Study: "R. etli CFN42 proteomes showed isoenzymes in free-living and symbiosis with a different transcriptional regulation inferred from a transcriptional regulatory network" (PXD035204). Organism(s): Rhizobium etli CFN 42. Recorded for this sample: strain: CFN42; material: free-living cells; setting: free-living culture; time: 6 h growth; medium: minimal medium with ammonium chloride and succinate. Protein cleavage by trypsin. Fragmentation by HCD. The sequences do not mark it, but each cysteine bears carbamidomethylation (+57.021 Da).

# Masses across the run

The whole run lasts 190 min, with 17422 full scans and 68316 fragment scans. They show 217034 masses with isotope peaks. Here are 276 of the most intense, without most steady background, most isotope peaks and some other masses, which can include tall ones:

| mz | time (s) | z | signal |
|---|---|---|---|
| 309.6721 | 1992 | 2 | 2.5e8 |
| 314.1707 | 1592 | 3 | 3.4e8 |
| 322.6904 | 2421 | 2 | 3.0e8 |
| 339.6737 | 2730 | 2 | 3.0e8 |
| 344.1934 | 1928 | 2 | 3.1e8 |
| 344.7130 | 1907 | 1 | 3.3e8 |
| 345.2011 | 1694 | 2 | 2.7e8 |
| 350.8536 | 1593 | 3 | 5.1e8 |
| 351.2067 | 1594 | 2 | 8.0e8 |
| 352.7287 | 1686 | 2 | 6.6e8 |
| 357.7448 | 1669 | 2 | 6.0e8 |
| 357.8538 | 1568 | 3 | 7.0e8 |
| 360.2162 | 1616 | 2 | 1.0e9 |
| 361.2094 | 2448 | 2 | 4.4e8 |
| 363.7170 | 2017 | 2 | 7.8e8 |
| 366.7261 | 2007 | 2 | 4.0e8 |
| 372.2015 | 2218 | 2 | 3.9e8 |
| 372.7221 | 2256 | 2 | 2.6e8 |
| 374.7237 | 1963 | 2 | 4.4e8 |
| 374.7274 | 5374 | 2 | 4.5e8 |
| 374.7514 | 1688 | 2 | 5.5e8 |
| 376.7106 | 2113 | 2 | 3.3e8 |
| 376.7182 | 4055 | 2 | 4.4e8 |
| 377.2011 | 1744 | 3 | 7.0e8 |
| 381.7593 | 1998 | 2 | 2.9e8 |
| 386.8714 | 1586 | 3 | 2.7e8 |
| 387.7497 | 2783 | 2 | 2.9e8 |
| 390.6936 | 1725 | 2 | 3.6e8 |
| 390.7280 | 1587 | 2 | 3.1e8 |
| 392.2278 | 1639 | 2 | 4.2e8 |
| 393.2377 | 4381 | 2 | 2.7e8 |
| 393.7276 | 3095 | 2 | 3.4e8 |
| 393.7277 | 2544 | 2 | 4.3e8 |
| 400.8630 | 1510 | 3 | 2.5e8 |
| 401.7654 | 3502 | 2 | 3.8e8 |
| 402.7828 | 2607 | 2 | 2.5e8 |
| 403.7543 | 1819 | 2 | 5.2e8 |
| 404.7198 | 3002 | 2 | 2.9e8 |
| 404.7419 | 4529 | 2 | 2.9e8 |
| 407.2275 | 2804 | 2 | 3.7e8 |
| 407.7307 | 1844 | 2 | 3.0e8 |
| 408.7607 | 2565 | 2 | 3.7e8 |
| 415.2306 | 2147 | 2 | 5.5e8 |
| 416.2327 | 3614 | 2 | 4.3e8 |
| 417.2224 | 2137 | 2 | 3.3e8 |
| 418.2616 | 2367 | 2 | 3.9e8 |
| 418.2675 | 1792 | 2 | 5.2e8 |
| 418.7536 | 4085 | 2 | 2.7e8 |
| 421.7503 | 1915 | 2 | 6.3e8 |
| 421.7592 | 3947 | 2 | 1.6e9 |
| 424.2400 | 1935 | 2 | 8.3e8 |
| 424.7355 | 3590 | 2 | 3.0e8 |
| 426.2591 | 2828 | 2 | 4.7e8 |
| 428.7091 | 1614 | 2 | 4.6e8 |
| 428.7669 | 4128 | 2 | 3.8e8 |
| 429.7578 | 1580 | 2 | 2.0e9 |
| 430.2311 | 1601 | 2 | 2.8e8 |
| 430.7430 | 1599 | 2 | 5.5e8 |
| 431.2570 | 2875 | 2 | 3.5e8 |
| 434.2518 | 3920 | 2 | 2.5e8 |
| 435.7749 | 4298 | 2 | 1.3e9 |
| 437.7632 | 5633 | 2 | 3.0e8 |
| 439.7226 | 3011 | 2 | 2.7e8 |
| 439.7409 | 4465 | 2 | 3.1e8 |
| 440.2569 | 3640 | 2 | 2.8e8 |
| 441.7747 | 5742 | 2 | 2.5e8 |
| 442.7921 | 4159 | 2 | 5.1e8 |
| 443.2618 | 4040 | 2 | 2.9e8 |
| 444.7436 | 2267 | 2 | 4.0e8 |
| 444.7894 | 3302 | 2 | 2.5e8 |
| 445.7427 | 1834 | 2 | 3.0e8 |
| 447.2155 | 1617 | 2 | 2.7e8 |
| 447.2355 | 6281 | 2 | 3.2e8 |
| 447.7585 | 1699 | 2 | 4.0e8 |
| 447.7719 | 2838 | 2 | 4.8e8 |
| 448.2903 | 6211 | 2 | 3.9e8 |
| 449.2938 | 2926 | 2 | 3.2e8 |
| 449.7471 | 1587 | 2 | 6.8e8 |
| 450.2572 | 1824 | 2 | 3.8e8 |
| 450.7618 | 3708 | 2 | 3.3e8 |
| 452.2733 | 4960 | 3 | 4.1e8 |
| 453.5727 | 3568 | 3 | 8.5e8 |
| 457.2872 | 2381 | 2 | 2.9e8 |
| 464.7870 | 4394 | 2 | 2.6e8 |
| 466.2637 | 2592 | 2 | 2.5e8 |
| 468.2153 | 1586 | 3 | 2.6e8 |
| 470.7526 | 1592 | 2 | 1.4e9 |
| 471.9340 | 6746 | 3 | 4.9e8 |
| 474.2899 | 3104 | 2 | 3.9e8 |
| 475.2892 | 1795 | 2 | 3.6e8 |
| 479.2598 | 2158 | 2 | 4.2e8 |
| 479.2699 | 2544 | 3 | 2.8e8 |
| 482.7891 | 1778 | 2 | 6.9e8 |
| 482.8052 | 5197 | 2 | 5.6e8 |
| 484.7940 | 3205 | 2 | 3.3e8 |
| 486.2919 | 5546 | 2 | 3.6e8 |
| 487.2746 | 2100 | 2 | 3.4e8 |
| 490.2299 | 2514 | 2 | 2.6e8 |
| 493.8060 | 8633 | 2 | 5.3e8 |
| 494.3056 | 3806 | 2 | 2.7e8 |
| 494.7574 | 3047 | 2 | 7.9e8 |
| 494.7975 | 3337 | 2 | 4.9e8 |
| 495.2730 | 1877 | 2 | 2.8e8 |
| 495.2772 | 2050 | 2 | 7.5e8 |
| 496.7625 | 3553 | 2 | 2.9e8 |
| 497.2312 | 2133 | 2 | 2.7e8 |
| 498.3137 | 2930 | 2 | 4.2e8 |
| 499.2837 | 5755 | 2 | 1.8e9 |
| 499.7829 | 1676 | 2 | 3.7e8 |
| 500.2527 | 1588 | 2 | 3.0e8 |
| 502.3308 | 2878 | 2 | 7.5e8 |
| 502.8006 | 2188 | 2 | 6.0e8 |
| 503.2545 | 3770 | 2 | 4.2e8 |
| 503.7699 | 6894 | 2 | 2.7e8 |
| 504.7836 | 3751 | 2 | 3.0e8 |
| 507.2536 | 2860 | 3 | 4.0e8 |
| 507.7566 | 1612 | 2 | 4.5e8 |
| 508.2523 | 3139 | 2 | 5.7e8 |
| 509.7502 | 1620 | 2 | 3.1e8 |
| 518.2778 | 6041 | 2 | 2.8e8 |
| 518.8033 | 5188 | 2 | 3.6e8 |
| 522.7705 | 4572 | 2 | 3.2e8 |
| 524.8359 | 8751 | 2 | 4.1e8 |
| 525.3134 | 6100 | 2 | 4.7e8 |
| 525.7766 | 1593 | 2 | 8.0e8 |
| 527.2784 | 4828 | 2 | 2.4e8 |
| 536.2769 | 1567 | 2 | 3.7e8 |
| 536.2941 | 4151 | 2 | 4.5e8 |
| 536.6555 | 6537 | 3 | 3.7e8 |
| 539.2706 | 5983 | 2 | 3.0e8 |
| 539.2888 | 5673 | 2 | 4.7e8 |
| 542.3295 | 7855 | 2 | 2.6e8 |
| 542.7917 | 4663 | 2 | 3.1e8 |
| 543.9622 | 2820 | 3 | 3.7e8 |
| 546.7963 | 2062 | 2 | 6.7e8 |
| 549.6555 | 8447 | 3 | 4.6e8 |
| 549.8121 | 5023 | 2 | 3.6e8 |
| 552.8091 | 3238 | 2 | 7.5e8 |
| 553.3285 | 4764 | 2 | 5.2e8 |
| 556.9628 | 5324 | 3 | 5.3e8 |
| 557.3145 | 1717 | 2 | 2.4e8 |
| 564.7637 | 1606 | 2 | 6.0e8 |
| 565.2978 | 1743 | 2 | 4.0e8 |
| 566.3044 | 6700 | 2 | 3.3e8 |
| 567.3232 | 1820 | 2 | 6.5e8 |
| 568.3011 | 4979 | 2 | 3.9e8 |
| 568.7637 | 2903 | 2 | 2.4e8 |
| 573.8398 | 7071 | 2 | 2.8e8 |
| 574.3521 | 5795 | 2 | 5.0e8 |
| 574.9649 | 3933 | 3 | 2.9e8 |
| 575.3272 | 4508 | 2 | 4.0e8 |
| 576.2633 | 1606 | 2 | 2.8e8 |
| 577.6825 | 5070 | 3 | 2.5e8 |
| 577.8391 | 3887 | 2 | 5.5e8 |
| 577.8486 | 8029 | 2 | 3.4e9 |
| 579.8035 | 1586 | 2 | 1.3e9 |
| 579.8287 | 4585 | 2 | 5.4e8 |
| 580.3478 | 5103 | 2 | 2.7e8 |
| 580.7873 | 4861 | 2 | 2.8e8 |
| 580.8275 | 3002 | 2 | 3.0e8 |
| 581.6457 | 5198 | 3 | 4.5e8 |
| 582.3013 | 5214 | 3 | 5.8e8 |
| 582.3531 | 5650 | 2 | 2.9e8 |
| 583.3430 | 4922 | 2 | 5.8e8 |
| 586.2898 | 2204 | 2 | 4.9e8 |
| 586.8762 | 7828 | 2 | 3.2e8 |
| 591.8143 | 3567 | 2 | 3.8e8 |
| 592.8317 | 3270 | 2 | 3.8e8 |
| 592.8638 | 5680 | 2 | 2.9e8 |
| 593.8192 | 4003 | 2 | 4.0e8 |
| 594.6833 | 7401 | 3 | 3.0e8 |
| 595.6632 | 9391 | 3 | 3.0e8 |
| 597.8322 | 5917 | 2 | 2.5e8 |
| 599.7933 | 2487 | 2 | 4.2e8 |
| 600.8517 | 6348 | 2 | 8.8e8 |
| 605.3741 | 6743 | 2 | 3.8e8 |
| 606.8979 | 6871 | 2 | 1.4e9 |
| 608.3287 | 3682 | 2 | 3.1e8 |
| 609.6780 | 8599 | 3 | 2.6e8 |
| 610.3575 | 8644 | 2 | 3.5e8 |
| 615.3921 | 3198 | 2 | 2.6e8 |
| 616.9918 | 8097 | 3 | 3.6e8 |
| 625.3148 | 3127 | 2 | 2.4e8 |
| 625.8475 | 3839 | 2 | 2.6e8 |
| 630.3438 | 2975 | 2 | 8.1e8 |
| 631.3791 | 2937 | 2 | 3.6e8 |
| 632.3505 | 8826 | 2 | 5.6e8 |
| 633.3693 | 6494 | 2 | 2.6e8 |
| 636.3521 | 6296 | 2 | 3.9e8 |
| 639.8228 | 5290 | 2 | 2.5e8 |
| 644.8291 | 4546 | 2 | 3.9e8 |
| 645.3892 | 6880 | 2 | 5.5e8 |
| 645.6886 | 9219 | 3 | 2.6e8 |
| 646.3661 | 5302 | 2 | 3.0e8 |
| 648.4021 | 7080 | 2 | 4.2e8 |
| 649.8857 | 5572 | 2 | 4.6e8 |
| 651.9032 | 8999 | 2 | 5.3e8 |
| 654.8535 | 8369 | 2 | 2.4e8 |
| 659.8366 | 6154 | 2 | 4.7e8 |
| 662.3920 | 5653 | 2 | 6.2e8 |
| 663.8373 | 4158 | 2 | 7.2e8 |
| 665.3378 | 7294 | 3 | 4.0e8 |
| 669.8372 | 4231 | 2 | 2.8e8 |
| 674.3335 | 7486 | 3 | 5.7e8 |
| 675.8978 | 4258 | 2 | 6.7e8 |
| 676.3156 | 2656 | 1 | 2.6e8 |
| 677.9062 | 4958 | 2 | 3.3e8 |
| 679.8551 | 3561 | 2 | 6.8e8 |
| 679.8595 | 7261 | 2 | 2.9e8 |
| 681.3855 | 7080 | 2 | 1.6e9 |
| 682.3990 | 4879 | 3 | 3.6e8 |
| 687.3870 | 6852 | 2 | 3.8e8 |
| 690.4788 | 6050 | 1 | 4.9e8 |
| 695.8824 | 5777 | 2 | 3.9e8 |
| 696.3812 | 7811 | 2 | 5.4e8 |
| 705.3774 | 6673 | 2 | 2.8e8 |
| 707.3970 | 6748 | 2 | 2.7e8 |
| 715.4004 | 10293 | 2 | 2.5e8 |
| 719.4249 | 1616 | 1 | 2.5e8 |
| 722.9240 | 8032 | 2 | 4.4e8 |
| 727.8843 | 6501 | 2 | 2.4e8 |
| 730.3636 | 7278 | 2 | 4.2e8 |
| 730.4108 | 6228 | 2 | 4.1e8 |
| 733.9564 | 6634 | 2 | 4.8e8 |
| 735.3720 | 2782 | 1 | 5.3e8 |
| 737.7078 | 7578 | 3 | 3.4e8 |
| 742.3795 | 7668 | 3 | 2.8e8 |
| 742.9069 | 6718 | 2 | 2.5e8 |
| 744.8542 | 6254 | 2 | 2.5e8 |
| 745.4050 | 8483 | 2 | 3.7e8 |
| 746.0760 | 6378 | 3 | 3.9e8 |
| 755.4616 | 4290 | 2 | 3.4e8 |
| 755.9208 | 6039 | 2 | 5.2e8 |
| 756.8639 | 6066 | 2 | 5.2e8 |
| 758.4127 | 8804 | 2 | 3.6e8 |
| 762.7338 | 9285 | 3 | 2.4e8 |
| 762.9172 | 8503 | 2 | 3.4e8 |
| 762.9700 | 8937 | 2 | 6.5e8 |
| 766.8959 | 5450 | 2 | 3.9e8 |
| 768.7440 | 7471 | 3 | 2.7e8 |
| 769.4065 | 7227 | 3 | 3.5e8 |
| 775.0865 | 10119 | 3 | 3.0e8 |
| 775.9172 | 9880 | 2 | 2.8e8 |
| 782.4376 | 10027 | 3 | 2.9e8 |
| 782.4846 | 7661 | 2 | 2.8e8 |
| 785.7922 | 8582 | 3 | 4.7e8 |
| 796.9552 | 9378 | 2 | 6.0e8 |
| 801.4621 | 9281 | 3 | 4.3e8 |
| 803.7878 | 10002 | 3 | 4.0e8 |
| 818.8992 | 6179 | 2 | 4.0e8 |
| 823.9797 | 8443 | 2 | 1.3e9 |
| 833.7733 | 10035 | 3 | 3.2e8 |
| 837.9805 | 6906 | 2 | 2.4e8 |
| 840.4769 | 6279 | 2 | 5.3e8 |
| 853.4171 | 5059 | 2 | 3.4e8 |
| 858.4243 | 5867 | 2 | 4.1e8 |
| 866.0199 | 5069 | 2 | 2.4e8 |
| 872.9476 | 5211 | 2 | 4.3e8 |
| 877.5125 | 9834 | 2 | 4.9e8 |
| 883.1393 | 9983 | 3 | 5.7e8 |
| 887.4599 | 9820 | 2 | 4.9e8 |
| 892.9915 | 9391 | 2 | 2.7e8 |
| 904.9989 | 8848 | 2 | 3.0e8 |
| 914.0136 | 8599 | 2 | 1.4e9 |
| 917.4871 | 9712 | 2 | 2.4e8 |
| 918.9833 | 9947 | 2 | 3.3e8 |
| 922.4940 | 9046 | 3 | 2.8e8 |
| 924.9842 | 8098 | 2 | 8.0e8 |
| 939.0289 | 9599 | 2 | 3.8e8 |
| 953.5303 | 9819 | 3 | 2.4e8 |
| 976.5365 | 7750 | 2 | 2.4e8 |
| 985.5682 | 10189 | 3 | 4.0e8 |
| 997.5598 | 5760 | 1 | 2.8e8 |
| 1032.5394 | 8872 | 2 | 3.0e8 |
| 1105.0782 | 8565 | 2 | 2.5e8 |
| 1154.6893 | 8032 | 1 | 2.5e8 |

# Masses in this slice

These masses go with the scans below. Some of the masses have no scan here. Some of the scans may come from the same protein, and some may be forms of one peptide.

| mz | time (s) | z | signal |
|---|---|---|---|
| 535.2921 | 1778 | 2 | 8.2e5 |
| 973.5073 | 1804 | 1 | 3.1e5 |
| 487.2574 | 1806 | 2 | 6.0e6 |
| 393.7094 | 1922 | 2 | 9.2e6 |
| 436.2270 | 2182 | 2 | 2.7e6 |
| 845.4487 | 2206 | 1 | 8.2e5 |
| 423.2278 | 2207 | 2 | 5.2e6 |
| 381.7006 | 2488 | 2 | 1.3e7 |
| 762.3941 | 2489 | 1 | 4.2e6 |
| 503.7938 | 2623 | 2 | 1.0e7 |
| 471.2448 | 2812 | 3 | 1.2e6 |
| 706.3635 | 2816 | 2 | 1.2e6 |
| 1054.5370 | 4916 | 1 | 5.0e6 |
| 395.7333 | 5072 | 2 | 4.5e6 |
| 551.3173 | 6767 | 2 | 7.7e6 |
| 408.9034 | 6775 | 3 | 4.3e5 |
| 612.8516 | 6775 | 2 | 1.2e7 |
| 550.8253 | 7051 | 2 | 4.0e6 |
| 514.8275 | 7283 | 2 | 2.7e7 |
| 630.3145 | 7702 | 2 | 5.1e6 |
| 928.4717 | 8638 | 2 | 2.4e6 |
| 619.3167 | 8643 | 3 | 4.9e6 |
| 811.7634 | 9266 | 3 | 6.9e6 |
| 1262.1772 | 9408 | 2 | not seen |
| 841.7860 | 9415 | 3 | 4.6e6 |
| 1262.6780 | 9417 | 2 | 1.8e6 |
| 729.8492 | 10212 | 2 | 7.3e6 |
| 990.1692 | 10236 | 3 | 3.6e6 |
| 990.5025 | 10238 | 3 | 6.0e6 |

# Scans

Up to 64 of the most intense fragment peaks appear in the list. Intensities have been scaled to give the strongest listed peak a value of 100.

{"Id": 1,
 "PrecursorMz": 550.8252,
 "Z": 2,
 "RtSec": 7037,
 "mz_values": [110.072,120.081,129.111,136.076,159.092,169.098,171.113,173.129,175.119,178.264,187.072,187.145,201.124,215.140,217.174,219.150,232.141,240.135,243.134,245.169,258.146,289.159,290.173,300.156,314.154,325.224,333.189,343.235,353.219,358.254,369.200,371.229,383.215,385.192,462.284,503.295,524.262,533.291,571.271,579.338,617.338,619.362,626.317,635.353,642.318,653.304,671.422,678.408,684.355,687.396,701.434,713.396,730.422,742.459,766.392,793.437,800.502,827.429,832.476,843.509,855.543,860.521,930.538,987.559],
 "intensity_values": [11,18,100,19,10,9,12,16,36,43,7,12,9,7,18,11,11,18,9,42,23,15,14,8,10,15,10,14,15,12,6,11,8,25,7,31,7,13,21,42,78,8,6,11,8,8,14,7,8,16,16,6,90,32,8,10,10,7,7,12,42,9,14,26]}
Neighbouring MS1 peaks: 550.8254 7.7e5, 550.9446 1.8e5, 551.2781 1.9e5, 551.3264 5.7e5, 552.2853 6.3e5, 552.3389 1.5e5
Sequence: LGSILNGLTGR
Estimated confidence: 0.99
Other possibilities: nothing close
What each peak is: 171.113 b2 | 175.119 y1 | 232.141 y2 | 240.135 b3-18 | 258.146 b3 | 333.189 y3 | 343.235 a4 | 353.219 b4-18 | 371.229 b4 | 503.295 y5 | 617.338 y6 | 713.396 y7-17 | 730.422 y7 | 843.509 y8 | 930.538 y9 | 987.559 y10

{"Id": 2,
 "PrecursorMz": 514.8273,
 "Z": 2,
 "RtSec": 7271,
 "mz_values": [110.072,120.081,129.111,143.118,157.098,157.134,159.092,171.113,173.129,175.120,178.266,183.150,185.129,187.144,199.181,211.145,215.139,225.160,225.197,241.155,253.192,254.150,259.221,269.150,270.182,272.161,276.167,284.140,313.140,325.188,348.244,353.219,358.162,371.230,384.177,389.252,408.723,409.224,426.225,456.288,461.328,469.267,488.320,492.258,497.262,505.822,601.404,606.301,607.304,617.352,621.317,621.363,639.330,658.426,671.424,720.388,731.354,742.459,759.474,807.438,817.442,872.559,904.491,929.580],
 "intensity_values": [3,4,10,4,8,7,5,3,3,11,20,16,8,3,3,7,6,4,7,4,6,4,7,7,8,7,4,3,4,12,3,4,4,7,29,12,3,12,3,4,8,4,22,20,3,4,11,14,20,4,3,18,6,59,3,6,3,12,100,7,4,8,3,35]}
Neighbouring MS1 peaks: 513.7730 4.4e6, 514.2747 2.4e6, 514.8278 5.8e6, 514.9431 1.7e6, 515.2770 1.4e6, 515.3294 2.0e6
Sequence: VGITGLVLTR
Estimated confidence: 0.99
Other possibilities: nothing close
What each peak is: 143.118 int GI-28 | 157.098 b2 | 171.113 int GI | 175.120 y1 | 187.144 int IT-28 | 215.139 int IT | 254.150 int GIT-18 | 270.182 b3 | 272.161 int GIT | 276.167 y2 | 353.219 b4-18 | 371.230 b4 | 389.252 y3 | 456.288 y9-18^2 | 488.320 y4 | 505.822 precursor-18^2 | 601.404 y5 | 658.426 y6 | 759.474 y7 | 872.559 y8 | 929.580 y9

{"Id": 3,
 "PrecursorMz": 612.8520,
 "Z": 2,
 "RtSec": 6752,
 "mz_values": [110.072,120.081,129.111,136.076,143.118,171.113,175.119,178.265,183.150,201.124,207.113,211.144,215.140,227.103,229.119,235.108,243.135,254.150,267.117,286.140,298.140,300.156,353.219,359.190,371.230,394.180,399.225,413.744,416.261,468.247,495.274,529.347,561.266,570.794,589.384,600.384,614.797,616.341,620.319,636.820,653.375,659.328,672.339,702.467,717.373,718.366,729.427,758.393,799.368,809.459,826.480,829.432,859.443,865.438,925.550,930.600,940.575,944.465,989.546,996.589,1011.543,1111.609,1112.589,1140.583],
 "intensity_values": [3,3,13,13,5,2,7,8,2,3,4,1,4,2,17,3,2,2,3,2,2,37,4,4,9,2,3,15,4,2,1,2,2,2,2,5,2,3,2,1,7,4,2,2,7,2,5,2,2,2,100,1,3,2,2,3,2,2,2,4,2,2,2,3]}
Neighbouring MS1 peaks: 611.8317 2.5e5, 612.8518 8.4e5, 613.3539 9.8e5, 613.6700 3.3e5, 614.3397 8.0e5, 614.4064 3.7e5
Sequence: LDAVPEAIAVAR
Estimated confidence: 0.99
Other possibilities: nothing close
What each peak is: 143.118 int AV-28 | 171.113 int AV | 175.119 y1 | 201.124 a2 | 227.103 int PE | 229.119 b2 | 286.140 int DAV | 298.140 int PEA | 300.156 b3 | 371.230 a4 | 399.225 b4 | 413.744 y8^2 | 416.261 y4 | 529.347 y5 | 600.384 y6 | 729.427 y7 | 809.459 y8-17 | 826.480 y8 | 925.550 y9 | 996.589 y10 | 1111.609 y11

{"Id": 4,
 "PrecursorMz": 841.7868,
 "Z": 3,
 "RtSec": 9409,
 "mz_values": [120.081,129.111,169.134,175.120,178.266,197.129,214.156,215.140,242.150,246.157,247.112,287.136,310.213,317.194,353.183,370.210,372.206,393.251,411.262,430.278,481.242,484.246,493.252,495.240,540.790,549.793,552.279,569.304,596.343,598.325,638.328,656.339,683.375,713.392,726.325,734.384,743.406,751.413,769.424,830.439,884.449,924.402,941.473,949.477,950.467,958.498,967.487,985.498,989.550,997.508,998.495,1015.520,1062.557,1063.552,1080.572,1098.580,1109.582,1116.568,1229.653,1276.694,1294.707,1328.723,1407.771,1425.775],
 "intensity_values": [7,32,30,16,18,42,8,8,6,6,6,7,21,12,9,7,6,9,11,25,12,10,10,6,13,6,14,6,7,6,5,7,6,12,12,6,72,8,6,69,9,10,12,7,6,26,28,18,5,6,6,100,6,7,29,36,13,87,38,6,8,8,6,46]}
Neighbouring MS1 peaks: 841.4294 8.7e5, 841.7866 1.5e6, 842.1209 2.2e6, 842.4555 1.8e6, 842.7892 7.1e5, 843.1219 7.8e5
Sequence: QLGAQASIDTLPVITGQSPTDIAAR
Estimated confidence: 0.99
Other possibilities: nothing close
What each peak is: 169.134 int PV-28 | 175.120 y1 | 197.129 int PV | 214.156 a2 | 215.140 int TL | 242.150 b2 | 246.157 y2 | 287.136 int QAS | 310.213 int LPV | 317.194 y3 | 353.183 b4-17 | 370.210 b4 | 372.206 y7^2 | 411.262 int TLPV | 430.278 y4 | 481.242 b5-17 | 552.279 b6-17 | 569.304 b6 | 596.343 int PVITGQ | 638.328 b7-18 | 656.339 b7 | 713.392 y14^2 | 743.406 y7 | 751.413 b8-18 | 769.424 b8 | 830.439 y8 | 884.449 b9 | 941.473 y9-17 | 958.498 y9 | 967.487 b10-18 | 985.498 b10 | 997.508 y10-18 | 998.495 y10-17 | 1015.520 y10 | 1080.572 b11-18 | 1098.580 b11 | 1116.568 y11 | 1229.653 y12 | 1276.694 b13-18 | 1294.707 b13 | 1328.723 y13 | 1425.775 y14

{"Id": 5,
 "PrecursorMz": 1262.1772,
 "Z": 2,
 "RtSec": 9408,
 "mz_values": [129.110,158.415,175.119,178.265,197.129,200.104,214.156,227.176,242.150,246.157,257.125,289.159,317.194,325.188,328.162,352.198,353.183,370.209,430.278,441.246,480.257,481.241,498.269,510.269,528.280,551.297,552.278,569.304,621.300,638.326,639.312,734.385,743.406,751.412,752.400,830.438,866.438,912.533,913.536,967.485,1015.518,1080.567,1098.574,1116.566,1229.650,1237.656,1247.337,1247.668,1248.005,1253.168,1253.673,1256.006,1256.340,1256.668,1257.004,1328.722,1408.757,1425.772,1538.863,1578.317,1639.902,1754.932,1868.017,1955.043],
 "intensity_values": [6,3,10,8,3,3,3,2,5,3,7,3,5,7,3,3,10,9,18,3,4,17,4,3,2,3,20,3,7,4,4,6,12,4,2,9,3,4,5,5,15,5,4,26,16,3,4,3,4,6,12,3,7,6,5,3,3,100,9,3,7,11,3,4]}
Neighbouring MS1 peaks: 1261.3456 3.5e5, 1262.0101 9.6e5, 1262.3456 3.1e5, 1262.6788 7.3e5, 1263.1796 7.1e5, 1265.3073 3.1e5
The same neutral mass as scan 4, in a different charge state and at about the same time. Shared peaks include that scan's y4, y7, y8, y10, y11, y12, y13 and y14.
Sequence: QLGAQASIDTLPVITGQSPTDIAAR
Estimated confidence: 0.99
Other possibilities: nothing close
What each peak is: 175.119 y1 | 197.129 int PV | 200.104 int AQ | 214.156 a2 | 242.150 b2 | 246.157 y2 | 257.125 int GAQ | 317.194 y3 | 328.162 int GAQA | 352.198 b4-18 | 353.183 b4-17 | 370.209 b4 | 430.278 y4 | 480.257 b5-18 | 481.241 b5-17 | 498.269 b5 | 528.280 y5-17 | 551.297 b6-18 | 552.278 b6-17 | 569.304 b6 | 638.326 b7-18 | 639.312 b7-17 | 743.406 y7 | 751.412 b8-18 | 752.400 b8-17 | 830.438 y8 | 866.438 b9-18 | 967.485 b10-18 | 1015.518 y10 | 1080.567 b11-18 | 1098.574 b11 | 1116.566 y11 | 1229.650 y12 | 1253.168 precursor-18^2 | 1253.673 precursor-17^2 | 1328.722 y13 | 1408.757 y14-17 | 1425.772 y14 | 1538.863 y15 | 1639.902 y16 | 1754.932 y17 | 1868.017 y18 | 1955.043 y19

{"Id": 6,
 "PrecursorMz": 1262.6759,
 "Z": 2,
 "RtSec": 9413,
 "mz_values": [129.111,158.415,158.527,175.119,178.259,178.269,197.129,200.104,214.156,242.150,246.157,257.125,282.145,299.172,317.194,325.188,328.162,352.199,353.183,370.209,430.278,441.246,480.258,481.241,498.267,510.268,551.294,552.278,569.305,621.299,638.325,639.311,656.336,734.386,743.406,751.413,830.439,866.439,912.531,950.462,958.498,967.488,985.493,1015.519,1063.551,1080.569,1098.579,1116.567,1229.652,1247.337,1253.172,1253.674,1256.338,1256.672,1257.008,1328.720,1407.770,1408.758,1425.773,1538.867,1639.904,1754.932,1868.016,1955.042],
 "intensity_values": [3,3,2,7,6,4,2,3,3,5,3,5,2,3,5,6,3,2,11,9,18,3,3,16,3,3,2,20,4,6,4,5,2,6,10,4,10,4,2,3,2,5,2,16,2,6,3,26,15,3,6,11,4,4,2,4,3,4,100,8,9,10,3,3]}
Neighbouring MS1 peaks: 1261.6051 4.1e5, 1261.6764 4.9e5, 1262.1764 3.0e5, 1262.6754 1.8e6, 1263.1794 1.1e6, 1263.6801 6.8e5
Sequence: QLGAQASIDTLPVITGQSPTDIAAR picked at isotope +1
Estimated confidence: 0.99
Other possibilities: nothing close
What each peak is: 175.119 y1 | 197.129 int PV | 200.104 int AQ | 214.156 a2 | 242.150 b2 | 246.157 y2 | 257.125 int GAQ | 282.145 b3-17 | 299.172 b3 | 317.194 y3 | 328.162 int GAQA | 352.199 b4-18 | 353.183 b4-17 | 370.209 b4 | 430.278 y4 | 480.258 b5-18 | 481.241 b5-17 | 498.267 b5 | 551.294 b6-18 | 552.278 b6-17 | 569.305 b6 | 638.325 b7-18 | 639.311 b7-17 | 656.336 b7 | 743.406 y7 | 751.413 b8-18 | 830.439 y8 | 866.439 b9-18 | 958.498 y9 | 967.488 b10-18 | 985.493 b10 | 1015.519 y10 | 1080.569 b11-18 | 1098.579 b11 | 1116.567 y11 | 1229.652 y12 | 1253.172 precursor-18^2 | 1253.674 precursor-17^2 | 1328.720 y13 | 1408.758 y14-17 | 1425.773 y14 | 1538.867 y15 | 1639.904 y16 | 1754.932 y17 | 1868.016 y18 | 1955.042 y19

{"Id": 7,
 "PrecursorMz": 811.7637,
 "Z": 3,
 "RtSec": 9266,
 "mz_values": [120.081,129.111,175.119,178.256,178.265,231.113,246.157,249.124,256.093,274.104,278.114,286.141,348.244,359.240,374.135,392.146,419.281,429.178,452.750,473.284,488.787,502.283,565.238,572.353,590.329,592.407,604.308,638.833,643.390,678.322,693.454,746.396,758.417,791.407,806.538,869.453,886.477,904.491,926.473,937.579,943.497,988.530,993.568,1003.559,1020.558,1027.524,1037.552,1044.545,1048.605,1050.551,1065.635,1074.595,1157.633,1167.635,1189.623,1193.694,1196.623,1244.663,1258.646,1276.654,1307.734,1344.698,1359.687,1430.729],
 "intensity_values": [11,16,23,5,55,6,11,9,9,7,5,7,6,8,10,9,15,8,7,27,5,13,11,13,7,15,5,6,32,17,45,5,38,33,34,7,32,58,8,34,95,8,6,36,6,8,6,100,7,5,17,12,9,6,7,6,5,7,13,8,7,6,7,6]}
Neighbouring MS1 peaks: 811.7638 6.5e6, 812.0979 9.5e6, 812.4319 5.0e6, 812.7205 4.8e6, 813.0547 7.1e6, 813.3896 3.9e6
Sequence: SNPHEILLVADSLTGQDAVNLAR
Estimated confidence: 0.99
Other possibilities: nothing close
What each peak is: 175.119 y1 | 246.157 y2 | 256.093 int ADS-18 | 274.104 int ADS | 286.141 int VAD | 359.240 y3 | 452.750 b8^2 | 473.284 y4 | 502.283 b9^2 | 565.238 b5 | 572.353 y5 | 590.329 int PHEIL | 638.833 b12^2 | 643.390 y6 | 678.322 b6 | 758.417 y7 | 791.407 b7 | 869.453 y8-17 | 886.477 y8 | 904.491 b8 | 926.473 y9-17 | 943.497 y9 | 1003.559 b9 | 1027.524 y10-17 | 1044.545 y10 | 1074.595 b10 | 1157.633 y11 | 1189.623 b11 | 1244.663 y12 | 1258.646 b12-18 | 1276.654 b12 | 1359.687 y13 | 1430.729 y14

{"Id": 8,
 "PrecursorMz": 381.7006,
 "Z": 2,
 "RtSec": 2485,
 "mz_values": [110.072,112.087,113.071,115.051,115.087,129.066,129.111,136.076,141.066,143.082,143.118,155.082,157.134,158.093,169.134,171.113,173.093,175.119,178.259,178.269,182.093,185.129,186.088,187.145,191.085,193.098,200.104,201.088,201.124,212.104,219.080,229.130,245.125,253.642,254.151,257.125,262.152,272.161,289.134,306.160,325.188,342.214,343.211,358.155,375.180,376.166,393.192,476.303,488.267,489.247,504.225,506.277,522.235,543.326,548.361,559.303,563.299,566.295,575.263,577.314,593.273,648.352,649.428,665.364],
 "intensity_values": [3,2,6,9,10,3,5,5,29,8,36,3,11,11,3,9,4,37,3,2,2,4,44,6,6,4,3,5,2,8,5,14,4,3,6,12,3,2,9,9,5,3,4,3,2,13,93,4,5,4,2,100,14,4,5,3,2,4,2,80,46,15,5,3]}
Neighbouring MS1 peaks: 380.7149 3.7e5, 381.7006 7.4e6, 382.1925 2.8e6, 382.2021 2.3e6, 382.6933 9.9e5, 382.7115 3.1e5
Sequence: GGAALSMR
Estimated confidence: 0.99
Other possibilities: nothing close
What each peak is: 112.087 imm R-17 | 115.051 b2 | 115.087 int AA-28 | 129.066 int GA | 143.082 int AA | 157.134 int AL-28 | 158.093 a3 | 175.119 y1 | 185.129 int AL | 186.088 b3 | 191.085 int SM-28 | 200.104 int GAA | 201.124 int LS | 219.080 int SM | 229.130 a4 | 253.642 y4^2 | 254.151 int ALS-18 | 257.125 b4 | 272.161 int ALS | 289.134 y2-17 | 306.160 y2 | 375.180 y3-18 | 376.166 y3-17 | 393.192 y3 | 488.267 y4-18 | 489.247 y4-17 | 506.277 y4 | 559.303 y5-18 | 577.314 y5 | 648.352 y6

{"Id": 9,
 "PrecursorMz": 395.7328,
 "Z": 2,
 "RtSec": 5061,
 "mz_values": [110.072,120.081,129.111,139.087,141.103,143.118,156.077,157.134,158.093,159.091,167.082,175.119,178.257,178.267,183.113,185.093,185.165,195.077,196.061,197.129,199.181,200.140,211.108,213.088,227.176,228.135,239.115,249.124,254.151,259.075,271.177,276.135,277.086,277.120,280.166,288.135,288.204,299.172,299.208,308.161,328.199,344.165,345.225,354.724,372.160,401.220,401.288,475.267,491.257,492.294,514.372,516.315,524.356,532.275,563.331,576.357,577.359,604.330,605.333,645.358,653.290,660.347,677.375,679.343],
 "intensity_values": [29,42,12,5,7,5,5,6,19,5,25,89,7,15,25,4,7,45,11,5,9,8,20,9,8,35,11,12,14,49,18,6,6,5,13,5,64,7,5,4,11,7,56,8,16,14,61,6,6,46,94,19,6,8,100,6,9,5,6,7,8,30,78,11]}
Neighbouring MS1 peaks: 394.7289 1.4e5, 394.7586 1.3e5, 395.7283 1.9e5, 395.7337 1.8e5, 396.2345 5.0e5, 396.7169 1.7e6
Sequence: LNAFGLR
Estimated confidence: 0.99
Other possibilities: nothing close
What each peak is: 120.081 imm F | 158.093 y1-17 | 175.119 y1 | 200.140 a2 | 211.108 b2-17 | 228.135 b2 | 271.177 a3 | 276.135 int AFG | 288.204 y2 | 299.172 b3 | 328.199 y3-17 | 345.225 y3 | 475.267 y4-17 | 492.294 y4 | 563.331 y5 | 660.347 y6-17 | 677.375 y6

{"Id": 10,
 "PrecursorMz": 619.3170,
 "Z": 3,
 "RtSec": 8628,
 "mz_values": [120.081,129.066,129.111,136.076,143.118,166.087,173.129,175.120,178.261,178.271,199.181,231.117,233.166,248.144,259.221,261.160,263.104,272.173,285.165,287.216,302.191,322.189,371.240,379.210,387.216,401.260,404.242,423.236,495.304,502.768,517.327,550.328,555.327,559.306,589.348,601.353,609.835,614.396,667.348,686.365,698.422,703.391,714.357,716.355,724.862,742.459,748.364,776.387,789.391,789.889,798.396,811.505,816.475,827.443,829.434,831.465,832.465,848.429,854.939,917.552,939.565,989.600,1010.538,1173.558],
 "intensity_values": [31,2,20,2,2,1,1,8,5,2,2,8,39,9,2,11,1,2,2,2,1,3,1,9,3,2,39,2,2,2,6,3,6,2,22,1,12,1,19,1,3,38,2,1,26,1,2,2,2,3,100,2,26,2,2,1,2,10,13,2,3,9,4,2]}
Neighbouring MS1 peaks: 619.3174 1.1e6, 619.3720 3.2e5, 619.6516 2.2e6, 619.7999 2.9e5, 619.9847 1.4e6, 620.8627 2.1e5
Sequence: FLFDDTLRPGAAETFR
Estimated confidence: 0.99
Other possibilities: nothing close
What each peak is: 120.081 imm F | 129.066 int GA | 175.120 y1 | 233.166 a2 | 261.160 b2 | 263.104 int FD | 322.189 y2 | 371.240 int TLR | 423.236 y3 | 502.768 y9^2 | 559.306 y10^2 | 609.835 y11^2 | 667.348 y12^2 | 716.355 y13-17^2 | 724.862 y13^2 | 789.391 y14-18^2 | 789.889 y14-17^2 | 798.396 y14^2 | 848.429 y8 | 854.939 y15^2

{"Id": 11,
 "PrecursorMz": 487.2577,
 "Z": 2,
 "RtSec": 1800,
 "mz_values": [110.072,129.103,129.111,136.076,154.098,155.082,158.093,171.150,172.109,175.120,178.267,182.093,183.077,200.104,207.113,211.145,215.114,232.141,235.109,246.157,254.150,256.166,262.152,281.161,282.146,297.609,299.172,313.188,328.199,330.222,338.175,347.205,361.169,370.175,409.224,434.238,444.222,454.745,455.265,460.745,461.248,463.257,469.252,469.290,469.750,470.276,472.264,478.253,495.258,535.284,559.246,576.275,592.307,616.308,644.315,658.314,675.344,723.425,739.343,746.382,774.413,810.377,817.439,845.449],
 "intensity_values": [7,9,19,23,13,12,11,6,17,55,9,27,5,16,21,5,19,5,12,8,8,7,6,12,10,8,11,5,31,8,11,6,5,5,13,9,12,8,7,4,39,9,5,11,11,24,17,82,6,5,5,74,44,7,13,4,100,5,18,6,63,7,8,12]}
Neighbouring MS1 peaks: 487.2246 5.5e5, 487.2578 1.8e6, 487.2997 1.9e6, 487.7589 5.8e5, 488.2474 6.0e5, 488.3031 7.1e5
Sequence: QAVVDNTAR
Estimated confidence: 0.99
Other possibilities: nothing close
What each peak is: 158.093 y1-17 | 172.109 a2 | 175.120 y1 | 182.093 b2-18 | 183.077 b2-17 | 200.104 b2 | 246.157 y2 | 281.161 b3-18 | 282.146 b3-17 | 299.172 b3 | 338.175 y6^2 | 347.205 y3 | 444.222 y4-17 | 461.248 y4 | 478.253 precursor-18^2 | 495.258 b5-18 | 559.246 y5-17 | 576.275 y5 | 658.314 y6-17 | 675.344 y6 | 774.413 y7 | 845.449 y8

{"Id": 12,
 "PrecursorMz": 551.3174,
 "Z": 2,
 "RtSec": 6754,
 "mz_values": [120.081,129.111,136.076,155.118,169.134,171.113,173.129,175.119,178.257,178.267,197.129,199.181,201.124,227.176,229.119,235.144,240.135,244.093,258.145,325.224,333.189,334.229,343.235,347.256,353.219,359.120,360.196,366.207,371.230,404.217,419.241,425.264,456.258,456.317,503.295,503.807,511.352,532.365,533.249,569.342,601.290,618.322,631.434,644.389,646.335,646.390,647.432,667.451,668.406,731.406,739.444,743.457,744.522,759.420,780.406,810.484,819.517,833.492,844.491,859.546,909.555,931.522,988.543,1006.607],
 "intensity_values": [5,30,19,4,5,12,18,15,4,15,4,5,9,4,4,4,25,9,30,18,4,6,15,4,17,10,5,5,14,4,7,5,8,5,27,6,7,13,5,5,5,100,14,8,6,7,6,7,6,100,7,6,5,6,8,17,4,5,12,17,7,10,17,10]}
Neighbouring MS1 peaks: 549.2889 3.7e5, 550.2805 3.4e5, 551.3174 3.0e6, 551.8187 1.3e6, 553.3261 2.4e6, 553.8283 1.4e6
Relative to scan 1, the neutral mass is about 0.98 Da heavier. The peaks in common include scan 1's b2, b3, b4, y1, y3 and y5. Moved by the same mass: that scan's y6 to 618.322, y7 to 731.406, y8 to 844.491, y9 to 931.522, y10 to 988.543.
Sequence: LGSILN(+0.98)GLTGR
Estimated confidence: 0.99
Other possibilities: nothing close
What each peak is: 171.113 b2 | 173.129 int SI-28 | 175.119 y1 | 199.181 int IL-28 | 201.124 int SI | 227.176 int IL | 229.119 int LN(+0.98) | 240.135 b3-18 | 258.145 b3 | 333.189 y3 | 343.235 a4 | 353.219 b4-18 | 366.207 y7^2 | 371.230 b4 | 503.295 y5 | 601.290 y6-17 | 618.322 y6 | 731.406 y7 | 844.491 y8 | 931.522 y9 | 988.543 y10

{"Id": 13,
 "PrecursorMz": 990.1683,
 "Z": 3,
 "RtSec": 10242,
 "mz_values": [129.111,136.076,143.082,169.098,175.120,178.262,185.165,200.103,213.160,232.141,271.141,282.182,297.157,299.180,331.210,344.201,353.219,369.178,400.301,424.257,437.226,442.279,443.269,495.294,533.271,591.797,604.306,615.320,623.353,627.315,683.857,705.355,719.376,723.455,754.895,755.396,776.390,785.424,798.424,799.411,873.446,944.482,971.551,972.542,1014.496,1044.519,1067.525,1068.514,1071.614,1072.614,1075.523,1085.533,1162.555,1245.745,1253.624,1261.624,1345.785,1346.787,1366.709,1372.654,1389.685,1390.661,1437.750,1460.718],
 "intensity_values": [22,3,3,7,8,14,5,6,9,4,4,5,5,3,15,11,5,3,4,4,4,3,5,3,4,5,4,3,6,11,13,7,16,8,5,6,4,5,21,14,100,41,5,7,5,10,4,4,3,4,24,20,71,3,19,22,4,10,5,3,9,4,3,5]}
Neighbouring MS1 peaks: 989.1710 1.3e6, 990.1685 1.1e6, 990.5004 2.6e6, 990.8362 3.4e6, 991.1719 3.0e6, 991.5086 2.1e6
Sequence: VLMVGDGINDAPALAAAQVSMAPATASDVGR
Estimated confidence: 0.99
Other possibilities: nothing close
What each peak is: 143.082 int AA | 169.098 int AP | 175.120 y1 | 185.165 a2 | 200.103 int AQ | 213.160 b2 | 232.141 y2 | 271.141 int AAQ | 282.182 int PAL | 331.210 y3 | 344.201 b3 | 353.219 int APAL | 424.257 int PALAA | 437.226 y9^2 | 443.269 b4 | 495.294 int PALAAA | 533.271 y5 | 604.306 y6 | 615.320 b6 | 705.355 y7 | 776.390 y8 | 785.424 b8 | 873.446 y9 | 944.482 y10 | 1014.496 b10 | 1067.525 b11-18 | 1068.514 b11-17 | 1075.523 y11 | 1085.533 b11 | 1162.555 y12 | 1253.624 b13 | 1261.624 y13 | 1366.709 b14 | 1372.654 y14-17 | 1389.685 y14 | 1437.750 b15 | 1460.718 y15

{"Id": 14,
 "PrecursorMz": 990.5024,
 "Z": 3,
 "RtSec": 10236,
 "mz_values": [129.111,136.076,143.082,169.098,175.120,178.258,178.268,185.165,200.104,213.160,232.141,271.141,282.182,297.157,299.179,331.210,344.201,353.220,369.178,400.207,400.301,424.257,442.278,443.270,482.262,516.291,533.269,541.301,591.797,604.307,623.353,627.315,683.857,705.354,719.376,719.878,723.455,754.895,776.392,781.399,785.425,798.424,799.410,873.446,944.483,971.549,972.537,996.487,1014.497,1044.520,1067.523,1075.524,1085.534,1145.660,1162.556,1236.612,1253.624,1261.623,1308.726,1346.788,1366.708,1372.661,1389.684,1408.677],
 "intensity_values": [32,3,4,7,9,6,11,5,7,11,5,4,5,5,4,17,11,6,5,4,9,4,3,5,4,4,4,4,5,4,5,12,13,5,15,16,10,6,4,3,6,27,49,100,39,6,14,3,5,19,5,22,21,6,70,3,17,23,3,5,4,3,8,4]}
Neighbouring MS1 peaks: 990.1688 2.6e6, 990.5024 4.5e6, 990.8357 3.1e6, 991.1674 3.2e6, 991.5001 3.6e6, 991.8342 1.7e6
Sequence: VLMVGDGINDAPALAAAQVSMAPATASDVGR picked at isotope +1
Estimated confidence: 0.99
Other possibilities: nothing close
What each peak is: 143.082 int AA | 169.098 int AP | 175.120 y1 | 185.165 a2 | 200.104 int AQ | 213.160 b2 | 232.141 y2 | 271.141 int AAQ | 282.182 int PAL | 331.210 y3 | 344.201 b3 | 353.220 int APAL | 424.257 int PALAA | 443.270 b4 | 533.269 y5 | 604.307 y6 | 705.354 y7 | 776.392 y8 | 785.425 b8 | 873.446 y9 | 944.483 y10 | 996.487 b10-18 | 1014.497 b10 | 1067.523 b11-18 | 1075.524 y11 | 1085.534 b11 | 1162.556 y12 | 1253.624 b13 | 1261.623 y13 | 1366.708 b14 | 1372.661 y14-17 | 1389.684 y14

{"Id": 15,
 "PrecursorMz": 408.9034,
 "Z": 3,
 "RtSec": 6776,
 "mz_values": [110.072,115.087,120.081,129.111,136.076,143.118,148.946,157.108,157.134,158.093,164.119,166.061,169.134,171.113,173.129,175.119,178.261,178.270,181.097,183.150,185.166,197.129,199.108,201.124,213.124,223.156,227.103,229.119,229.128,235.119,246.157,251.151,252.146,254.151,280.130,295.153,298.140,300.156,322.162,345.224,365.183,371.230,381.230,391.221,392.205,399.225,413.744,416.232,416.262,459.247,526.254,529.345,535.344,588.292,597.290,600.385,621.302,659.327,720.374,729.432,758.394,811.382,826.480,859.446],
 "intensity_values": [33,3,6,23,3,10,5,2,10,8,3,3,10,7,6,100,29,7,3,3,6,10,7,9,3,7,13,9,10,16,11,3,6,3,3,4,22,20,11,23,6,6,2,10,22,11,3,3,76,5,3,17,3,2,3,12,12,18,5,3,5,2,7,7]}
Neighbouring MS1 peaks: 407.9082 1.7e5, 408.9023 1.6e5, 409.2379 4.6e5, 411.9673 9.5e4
The same neutral mass as scan 3, at another charge and at about the same time. The peaks in common include that scan's b4, y1, y4, y5, y6, y7, y8 and y8^2.
Sequence: LDAVPEAIAVAR
Estimated confidence: 0.99
Other possibilities: nothing close
What each peak is: 143.118 int AV-28 | 157.108 y1-18 | 158.093 y1-17 | 169.134 int VP-28 | 171.113 int AV | 175.119 y1 | 197.129 int VP | 199.108 int PE-28 | 201.124 a2 | 227.103 int PE | 229.119 b2 | 229.128 y2-17 | 246.157 y2 | 280.130 int PEA-18 | 298.140 int PEA | 300.156 b3 | 345.224 y3 | 371.230 a4 | 399.225 b4 | 413.744 y8^2 | 416.262 y4 | 529.345 y5 | 600.385 y6 | 729.432 y7 | 826.480 y8

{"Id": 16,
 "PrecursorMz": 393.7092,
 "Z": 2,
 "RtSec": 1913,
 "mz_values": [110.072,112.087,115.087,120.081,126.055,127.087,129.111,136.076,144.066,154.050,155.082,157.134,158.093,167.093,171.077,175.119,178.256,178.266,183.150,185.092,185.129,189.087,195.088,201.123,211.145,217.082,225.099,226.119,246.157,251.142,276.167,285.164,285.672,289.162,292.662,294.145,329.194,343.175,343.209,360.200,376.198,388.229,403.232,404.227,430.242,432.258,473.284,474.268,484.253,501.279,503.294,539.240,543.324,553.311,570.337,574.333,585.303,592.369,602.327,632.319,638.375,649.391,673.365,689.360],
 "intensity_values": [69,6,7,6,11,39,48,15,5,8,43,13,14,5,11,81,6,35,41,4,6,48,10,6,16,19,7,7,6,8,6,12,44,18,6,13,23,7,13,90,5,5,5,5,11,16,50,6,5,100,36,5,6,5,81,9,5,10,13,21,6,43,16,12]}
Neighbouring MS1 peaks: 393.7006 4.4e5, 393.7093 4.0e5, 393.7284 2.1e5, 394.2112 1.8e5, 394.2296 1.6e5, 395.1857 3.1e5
Sequence: SEPLAGGR
Estimated confidence: 0.50
Other possibilities: SEPLGQR, probability 0.35
The evidence is split between these peptides.
What each peak is under the best match: 112.087 imm R-17 | 158.093 y1-17 | 175.119 y1 | 189.087 a2 | 217.082 b2 | 285.672 y6^2 | 289.162 y3 | 343.175 y4-17 | 360.200 y4 | 473.284 y5 | 553.311 y6-17 | 570.337 y6

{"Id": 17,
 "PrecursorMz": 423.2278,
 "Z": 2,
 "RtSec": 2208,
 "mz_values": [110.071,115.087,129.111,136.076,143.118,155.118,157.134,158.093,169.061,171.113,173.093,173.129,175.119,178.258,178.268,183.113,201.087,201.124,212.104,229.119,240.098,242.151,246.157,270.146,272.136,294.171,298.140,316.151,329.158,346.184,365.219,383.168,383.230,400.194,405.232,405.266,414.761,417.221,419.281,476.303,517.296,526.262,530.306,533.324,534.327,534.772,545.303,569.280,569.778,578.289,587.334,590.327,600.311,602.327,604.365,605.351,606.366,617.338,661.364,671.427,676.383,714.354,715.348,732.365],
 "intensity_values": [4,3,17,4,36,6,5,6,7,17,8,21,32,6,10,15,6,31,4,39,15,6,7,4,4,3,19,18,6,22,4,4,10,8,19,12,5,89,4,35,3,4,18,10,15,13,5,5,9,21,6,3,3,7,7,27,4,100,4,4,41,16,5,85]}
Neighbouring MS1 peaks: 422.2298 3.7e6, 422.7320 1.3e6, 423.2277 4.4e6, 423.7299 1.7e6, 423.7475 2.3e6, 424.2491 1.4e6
Sequence: IDSIAGNR
Estimated confidence: 0.98
Other possibilities: nothing close
What each peak is: 158.093 y1-17 | 175.119 y1 | 201.124 a2 | 229.119 b2 | 242.151 int IAG | 272.136 y2-17 | 298.140 b3-18 | 316.151 b3 | 329.158 y3-17 | 346.184 y3 | 400.194 y4-17 | 417.221 y4 | 530.306 y5 | 600.311 y6-17 | 617.338 y6 | 714.354 y7-18 | 732.365 y7

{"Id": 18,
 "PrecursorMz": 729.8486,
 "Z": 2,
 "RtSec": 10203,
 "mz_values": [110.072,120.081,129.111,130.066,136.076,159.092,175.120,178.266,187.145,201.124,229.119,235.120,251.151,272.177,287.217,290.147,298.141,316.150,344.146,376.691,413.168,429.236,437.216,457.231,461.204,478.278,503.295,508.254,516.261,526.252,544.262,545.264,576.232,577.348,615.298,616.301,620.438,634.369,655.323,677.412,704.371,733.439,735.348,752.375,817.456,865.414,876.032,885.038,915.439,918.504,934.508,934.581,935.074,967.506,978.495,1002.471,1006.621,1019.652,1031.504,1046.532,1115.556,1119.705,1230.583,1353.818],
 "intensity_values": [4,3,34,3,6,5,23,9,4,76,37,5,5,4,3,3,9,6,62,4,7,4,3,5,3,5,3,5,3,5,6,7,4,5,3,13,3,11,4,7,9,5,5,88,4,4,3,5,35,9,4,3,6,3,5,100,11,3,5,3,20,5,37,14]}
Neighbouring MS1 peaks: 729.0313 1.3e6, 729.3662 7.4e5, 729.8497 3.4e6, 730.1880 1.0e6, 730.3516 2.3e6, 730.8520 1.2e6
Sequence: DIDISYPFAFDR
Estimated confidence: 0.99
Other possibilities: nothing close
What each peak is: 120.081 imm F | 136.076 imm Y | 175.120 y1 | 201.124 a2 | 229.119 b2 | 290.147 y2 | 316.150 a3 | 344.146 b3 | 376.691 y6^2 | 429.236 a4 | 437.216 y3 | 457.231 b4 | 508.254 y4 | 526.252 b5-18 | 544.262 b5 | 655.323 y5 | 735.348 y6-17 | 752.375 y6 | 915.439 y7 | 1002.471 y8 | 1115.556 y9 | 1230.583 y10

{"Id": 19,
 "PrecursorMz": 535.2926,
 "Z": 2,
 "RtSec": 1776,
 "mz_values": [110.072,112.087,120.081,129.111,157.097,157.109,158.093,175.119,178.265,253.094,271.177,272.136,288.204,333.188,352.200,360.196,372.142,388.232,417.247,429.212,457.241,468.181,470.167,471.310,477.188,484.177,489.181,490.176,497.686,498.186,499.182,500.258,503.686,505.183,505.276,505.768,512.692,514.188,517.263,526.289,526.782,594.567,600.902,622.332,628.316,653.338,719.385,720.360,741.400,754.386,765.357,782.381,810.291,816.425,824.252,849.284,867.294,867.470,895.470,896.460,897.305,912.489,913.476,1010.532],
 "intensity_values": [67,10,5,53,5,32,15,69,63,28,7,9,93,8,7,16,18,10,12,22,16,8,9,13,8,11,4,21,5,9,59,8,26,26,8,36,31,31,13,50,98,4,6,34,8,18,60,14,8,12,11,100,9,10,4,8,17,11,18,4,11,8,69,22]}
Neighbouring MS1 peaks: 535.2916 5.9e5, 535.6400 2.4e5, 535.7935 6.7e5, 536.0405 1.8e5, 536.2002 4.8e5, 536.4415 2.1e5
Sequence: RPAAQEQ(+0.98)LR
Estimated confidence: 0.99
Other possibilities: nothing close
What each peak is: 112.087 imm R-17 | 157.109 y1-18 | 158.093 y1-17 | 175.119 y1 | 271.177 y2-17 | 288.204 y2 | 417.247 y3 | 457.241 y8^2 | 526.289 precursor-18^2 | 526.782 precursor-17^2 | 653.338 b6 | 754.386 a7 | 765.357 b7-17 | 782.381 b7 | 816.425 y7 | 867.470 a8 | 895.470 b8 | 913.476 y8

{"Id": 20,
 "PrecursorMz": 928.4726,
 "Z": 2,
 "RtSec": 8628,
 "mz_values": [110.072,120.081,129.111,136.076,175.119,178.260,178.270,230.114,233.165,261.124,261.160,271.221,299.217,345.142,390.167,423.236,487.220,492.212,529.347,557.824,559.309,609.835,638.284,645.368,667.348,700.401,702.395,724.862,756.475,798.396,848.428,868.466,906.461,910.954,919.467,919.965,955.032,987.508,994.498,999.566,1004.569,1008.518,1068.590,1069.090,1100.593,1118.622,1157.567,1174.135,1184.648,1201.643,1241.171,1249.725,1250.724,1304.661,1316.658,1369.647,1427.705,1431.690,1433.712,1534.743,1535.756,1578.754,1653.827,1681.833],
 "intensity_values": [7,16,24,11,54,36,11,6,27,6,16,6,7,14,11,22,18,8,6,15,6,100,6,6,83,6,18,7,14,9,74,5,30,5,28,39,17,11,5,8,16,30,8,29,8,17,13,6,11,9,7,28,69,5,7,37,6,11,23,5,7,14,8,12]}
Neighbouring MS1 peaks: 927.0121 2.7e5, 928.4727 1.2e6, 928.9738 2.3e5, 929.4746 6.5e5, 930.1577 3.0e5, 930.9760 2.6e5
The same neutral mass as scan 10, in a different charge state and at about the same time. Shared peaks include scan 10's y1, y3, y8, y10^2, y11^2, y12^2, y13^2 and y14^2.
Sequence: FLFDDTLRPGAAETFR
Estimated confidence: 0.99
Other possibilities: nothing close
What each peak is: 120.081 imm F | 175.119 y1 | 233.165 a2 | 261.160 b2 | 423.236 y3 | 559.309 y10^2 | 609.835 y11^2 | 638.284 b5 | 667.348 y12^2 | 724.862 y13^2 | 798.396 y14^2 | 848.428 y8 | 919.467 precursor-18^2 | 919.965 precursor-17^2 | 987.508 y9-17 | 1008.518 b8 | 1100.593 y10-17 | 1201.643 y11-17 | 1304.661 b12 | 1316.658 y12-17 | 1431.690 y13-17 | 1433.712 b13 | 1578.754 y14-17 | 1653.827 a15 | 1681.833 b15

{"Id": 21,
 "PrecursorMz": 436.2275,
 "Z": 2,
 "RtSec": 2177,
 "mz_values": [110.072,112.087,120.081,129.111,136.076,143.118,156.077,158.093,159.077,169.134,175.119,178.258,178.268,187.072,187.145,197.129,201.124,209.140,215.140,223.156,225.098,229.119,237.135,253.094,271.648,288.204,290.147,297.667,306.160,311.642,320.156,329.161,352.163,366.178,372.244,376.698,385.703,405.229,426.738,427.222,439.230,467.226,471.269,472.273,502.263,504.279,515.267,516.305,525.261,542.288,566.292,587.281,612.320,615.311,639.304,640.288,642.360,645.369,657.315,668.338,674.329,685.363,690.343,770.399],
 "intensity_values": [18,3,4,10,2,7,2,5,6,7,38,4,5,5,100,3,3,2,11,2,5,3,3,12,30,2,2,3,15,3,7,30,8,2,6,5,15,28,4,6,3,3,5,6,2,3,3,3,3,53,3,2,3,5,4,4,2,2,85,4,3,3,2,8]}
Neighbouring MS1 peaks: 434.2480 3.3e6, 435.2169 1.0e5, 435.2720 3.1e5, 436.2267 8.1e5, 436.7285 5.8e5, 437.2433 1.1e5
Sequence: TLDHVMR
Estimated confidence: 0.99
Other possibilities: nothing close
What each peak is: 110.072 imm H | 112.087 imm R-17 | 158.093 y1-17 | 175.119 y1 | 187.145 a2 | 197.129 b2-18 | 201.124 int LD-28 | 209.140 int HV-28 | 215.140 b2 | 225.098 int DH-28 | 229.119 int LD | 237.135 int HV | 253.094 int DH | 271.648 y4^2 | 306.160 y2 | 320.156 y5-18^2 | 329.161 y5^2 | 352.163 int DHV | 366.178 int LDH | 376.698 y6-18^2 | 385.703 y6^2 | 405.229 y3 | 427.222 precursor-18^2 | 439.230 a4 | 467.226 b4 | 525.261 y4-17 | 542.288 y4 | 566.292 b5 | 639.304 y5-18 | 640.288 y5-17 | 657.315 y5 | 770.399 y6

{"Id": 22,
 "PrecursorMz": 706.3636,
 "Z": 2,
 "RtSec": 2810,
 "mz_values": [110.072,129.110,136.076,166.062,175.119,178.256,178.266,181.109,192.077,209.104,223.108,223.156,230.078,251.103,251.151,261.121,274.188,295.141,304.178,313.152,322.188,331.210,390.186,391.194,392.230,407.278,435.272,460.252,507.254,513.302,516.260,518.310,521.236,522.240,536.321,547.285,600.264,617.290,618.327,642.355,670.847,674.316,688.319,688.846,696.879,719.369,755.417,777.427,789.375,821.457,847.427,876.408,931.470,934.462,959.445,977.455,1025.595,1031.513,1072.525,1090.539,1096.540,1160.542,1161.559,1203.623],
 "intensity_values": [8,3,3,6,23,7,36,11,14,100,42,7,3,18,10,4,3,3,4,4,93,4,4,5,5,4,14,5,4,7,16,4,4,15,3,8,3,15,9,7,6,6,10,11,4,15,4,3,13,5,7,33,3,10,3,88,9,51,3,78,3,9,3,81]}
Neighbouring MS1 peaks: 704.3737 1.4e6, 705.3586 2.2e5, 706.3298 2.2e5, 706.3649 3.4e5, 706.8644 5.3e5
Sequence: AHLITSTAPETDR
Estimated confidence: 0.99
Other possibilities: nothing close
What each peak is: 110.072 imm H | 175.119 y1 | 181.109 a2 | 209.104 b2 | 223.156 int HL-28 | 251.151 int HL | 304.178 b3-18 | 322.188 b3 | 391.194 y3 | 407.278 a4 | 435.272 b4 | 518.310 b5-18 | 536.321 b5 | 600.264 y5-17 | 617.290 y5 | 670.847 y12^2 | 777.427 b8-18 | 789.375 y7 | 876.408 y8 | 959.445 y9-18 | 977.455 y9 | 1072.525 y10-18 | 1090.539 y10 | 1203.623 y11
Probably mixed in: SYEPSQTASEGVR, charge 2, m/z 705.83; its peaks: 251.103 b2 | 274.188 y2 | 331.210 y3 | 460.252 y4 | 547.285 y5 | 719.369 y7 | 847.427 y8 | 934.462 y9 | 1031.513 y10

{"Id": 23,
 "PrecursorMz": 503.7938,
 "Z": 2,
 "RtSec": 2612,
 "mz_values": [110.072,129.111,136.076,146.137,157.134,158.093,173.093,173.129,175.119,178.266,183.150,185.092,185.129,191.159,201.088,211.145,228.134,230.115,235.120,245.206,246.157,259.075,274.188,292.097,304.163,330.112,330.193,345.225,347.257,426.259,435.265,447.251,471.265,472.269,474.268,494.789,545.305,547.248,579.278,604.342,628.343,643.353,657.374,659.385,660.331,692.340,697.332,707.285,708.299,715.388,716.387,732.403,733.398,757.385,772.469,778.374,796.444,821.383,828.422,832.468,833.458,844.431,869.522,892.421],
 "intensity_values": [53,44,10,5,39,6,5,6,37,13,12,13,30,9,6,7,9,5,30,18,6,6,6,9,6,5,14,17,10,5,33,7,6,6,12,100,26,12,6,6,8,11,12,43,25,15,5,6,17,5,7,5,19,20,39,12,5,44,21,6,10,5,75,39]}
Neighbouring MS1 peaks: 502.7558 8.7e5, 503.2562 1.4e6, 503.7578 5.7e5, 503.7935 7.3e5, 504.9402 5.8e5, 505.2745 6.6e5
Sequence: HPLSQGLVR
Estimated confidence: 0.99
Other possibilities: nothing close
What each peak is: 110.072 imm H | 158.093 y1-17 | 175.119 y1 | 183.150 int PL-28 | 211.145 int PL | 235.120 b2 | 274.188 y2 | 330.193 y6^2 | 426.259 y8-18^2 | 435.265 y8^2 | 494.789 precursor-18^2 | 659.385 y6 | 715.388 b7-18 | 733.398 b7 | 772.469 y7 | 832.468 b8 | 869.522 y8

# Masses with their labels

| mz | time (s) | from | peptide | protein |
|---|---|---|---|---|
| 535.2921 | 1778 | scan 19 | RPAAQEQ(+0.98)LR | ffh |
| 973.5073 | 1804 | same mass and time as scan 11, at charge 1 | QAVVDNTAR | Cation transport ATPase protein (Q8KLH2) |
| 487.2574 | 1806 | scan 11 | QAVVDNTAR | Cation transport ATPase protein (Q8KLH2) |
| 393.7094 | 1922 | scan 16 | SEPLAGGR (only a guess) | Cation transport ATPase protein (Q8KLH2), if the peptide is right |
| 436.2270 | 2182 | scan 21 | TLDHVMR | Cation transport ATPase protein (Q8KLH2) |
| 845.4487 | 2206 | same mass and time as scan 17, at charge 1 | IDSIAGNR | Cation transport ATPase protein (Q8KLH2) |
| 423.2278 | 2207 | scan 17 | IDSIAGNR | Cation transport ATPase protein (Q8KLH2) |
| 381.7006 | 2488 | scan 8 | GGAALSMR | ffh |
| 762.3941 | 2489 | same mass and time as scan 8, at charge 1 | GGAALSMR | ffh |
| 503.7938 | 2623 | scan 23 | HPLSQGLVR | Cation transport ATPase protein (Q8KLH2) |
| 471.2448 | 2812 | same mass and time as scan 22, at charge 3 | AHLITSTAPETDR | Cation transport ATPase protein (Q8KLH2) |
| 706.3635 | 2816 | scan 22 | AHLITSTAPETDR | Cation transport ATPase protein (Q8KLH2) |
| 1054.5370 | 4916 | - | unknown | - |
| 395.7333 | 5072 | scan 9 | LNAFGLR | Cation transport ATPase protein (Q8KLH2) |
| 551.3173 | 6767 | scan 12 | LGSILN(+0.98)GLTGR | ffh |
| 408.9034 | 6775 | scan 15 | LDAVPEAIAVAR | Cation transport ATPase protein (Q8KLH2) |
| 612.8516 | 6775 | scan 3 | LDAVPEAIAVAR | Cation transport ATPase protein (Q8KLH2) |
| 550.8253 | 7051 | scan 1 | LGSILNGLTGR | ffh |
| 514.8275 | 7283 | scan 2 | VGITGLVLTR | ffh |
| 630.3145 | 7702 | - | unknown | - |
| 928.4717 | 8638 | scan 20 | FLFDDTLRPGAAETFR | Cation transport ATPase protein (Q8KLH2) |
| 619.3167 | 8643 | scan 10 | FLFDDTLRPGAAETFR | Cation transport ATPase protein (Q8KLH2) |
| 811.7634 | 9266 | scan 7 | SNPHEILLVADSLTGQDAVNLAR | ffh |
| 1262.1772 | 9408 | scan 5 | QLGAQASIDTLPVITGQSPTDIAAR | ffh |
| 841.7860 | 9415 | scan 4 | QLGAQASIDTLPVITGQSPTDIAAR | ffh |
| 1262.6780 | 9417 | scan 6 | QLGAQASIDTLPVITGQSPTDIAAR picked at isotope +1 | ffh |
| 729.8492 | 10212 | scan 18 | DIDISYPFAFDR | Cation transport ATPase protein (Q8KLH2) |
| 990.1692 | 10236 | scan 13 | VLMVGDGINDAPALAAAQVSMAPATASDVGR | Cation transport ATPase protein (Q8KLH2) |
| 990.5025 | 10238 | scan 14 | VLMVGDGINDAPALAAAQVSMAPATASDVGR picked at isotope +1 | Cation transport ATPase protein (Q8KLH2) |

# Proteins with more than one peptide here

- Scans 1, 2, 4, 5, 6, 7, 8, 12 and 19: 6 peptides of Signal recognition particle protein (ffh, Q2K384). These scans cover residues 9-19, 141-174, 212-234, 240-249 and 256-263 of its 525 residues.
- Scans 3, 9, 10, 11, 13, 14, 15, 17, 18, 20, 21, 22 and 23: 10 peptides of Cation transport ATPase protein (RHE_PD00290, Q8KLH2). These scans cover residues 105-117, 232-238, 468-475, 487-507, 561-576, 593-601, 631-661, 673-684 and 736-742 of its 756 residues. Scan 16 may belong here too.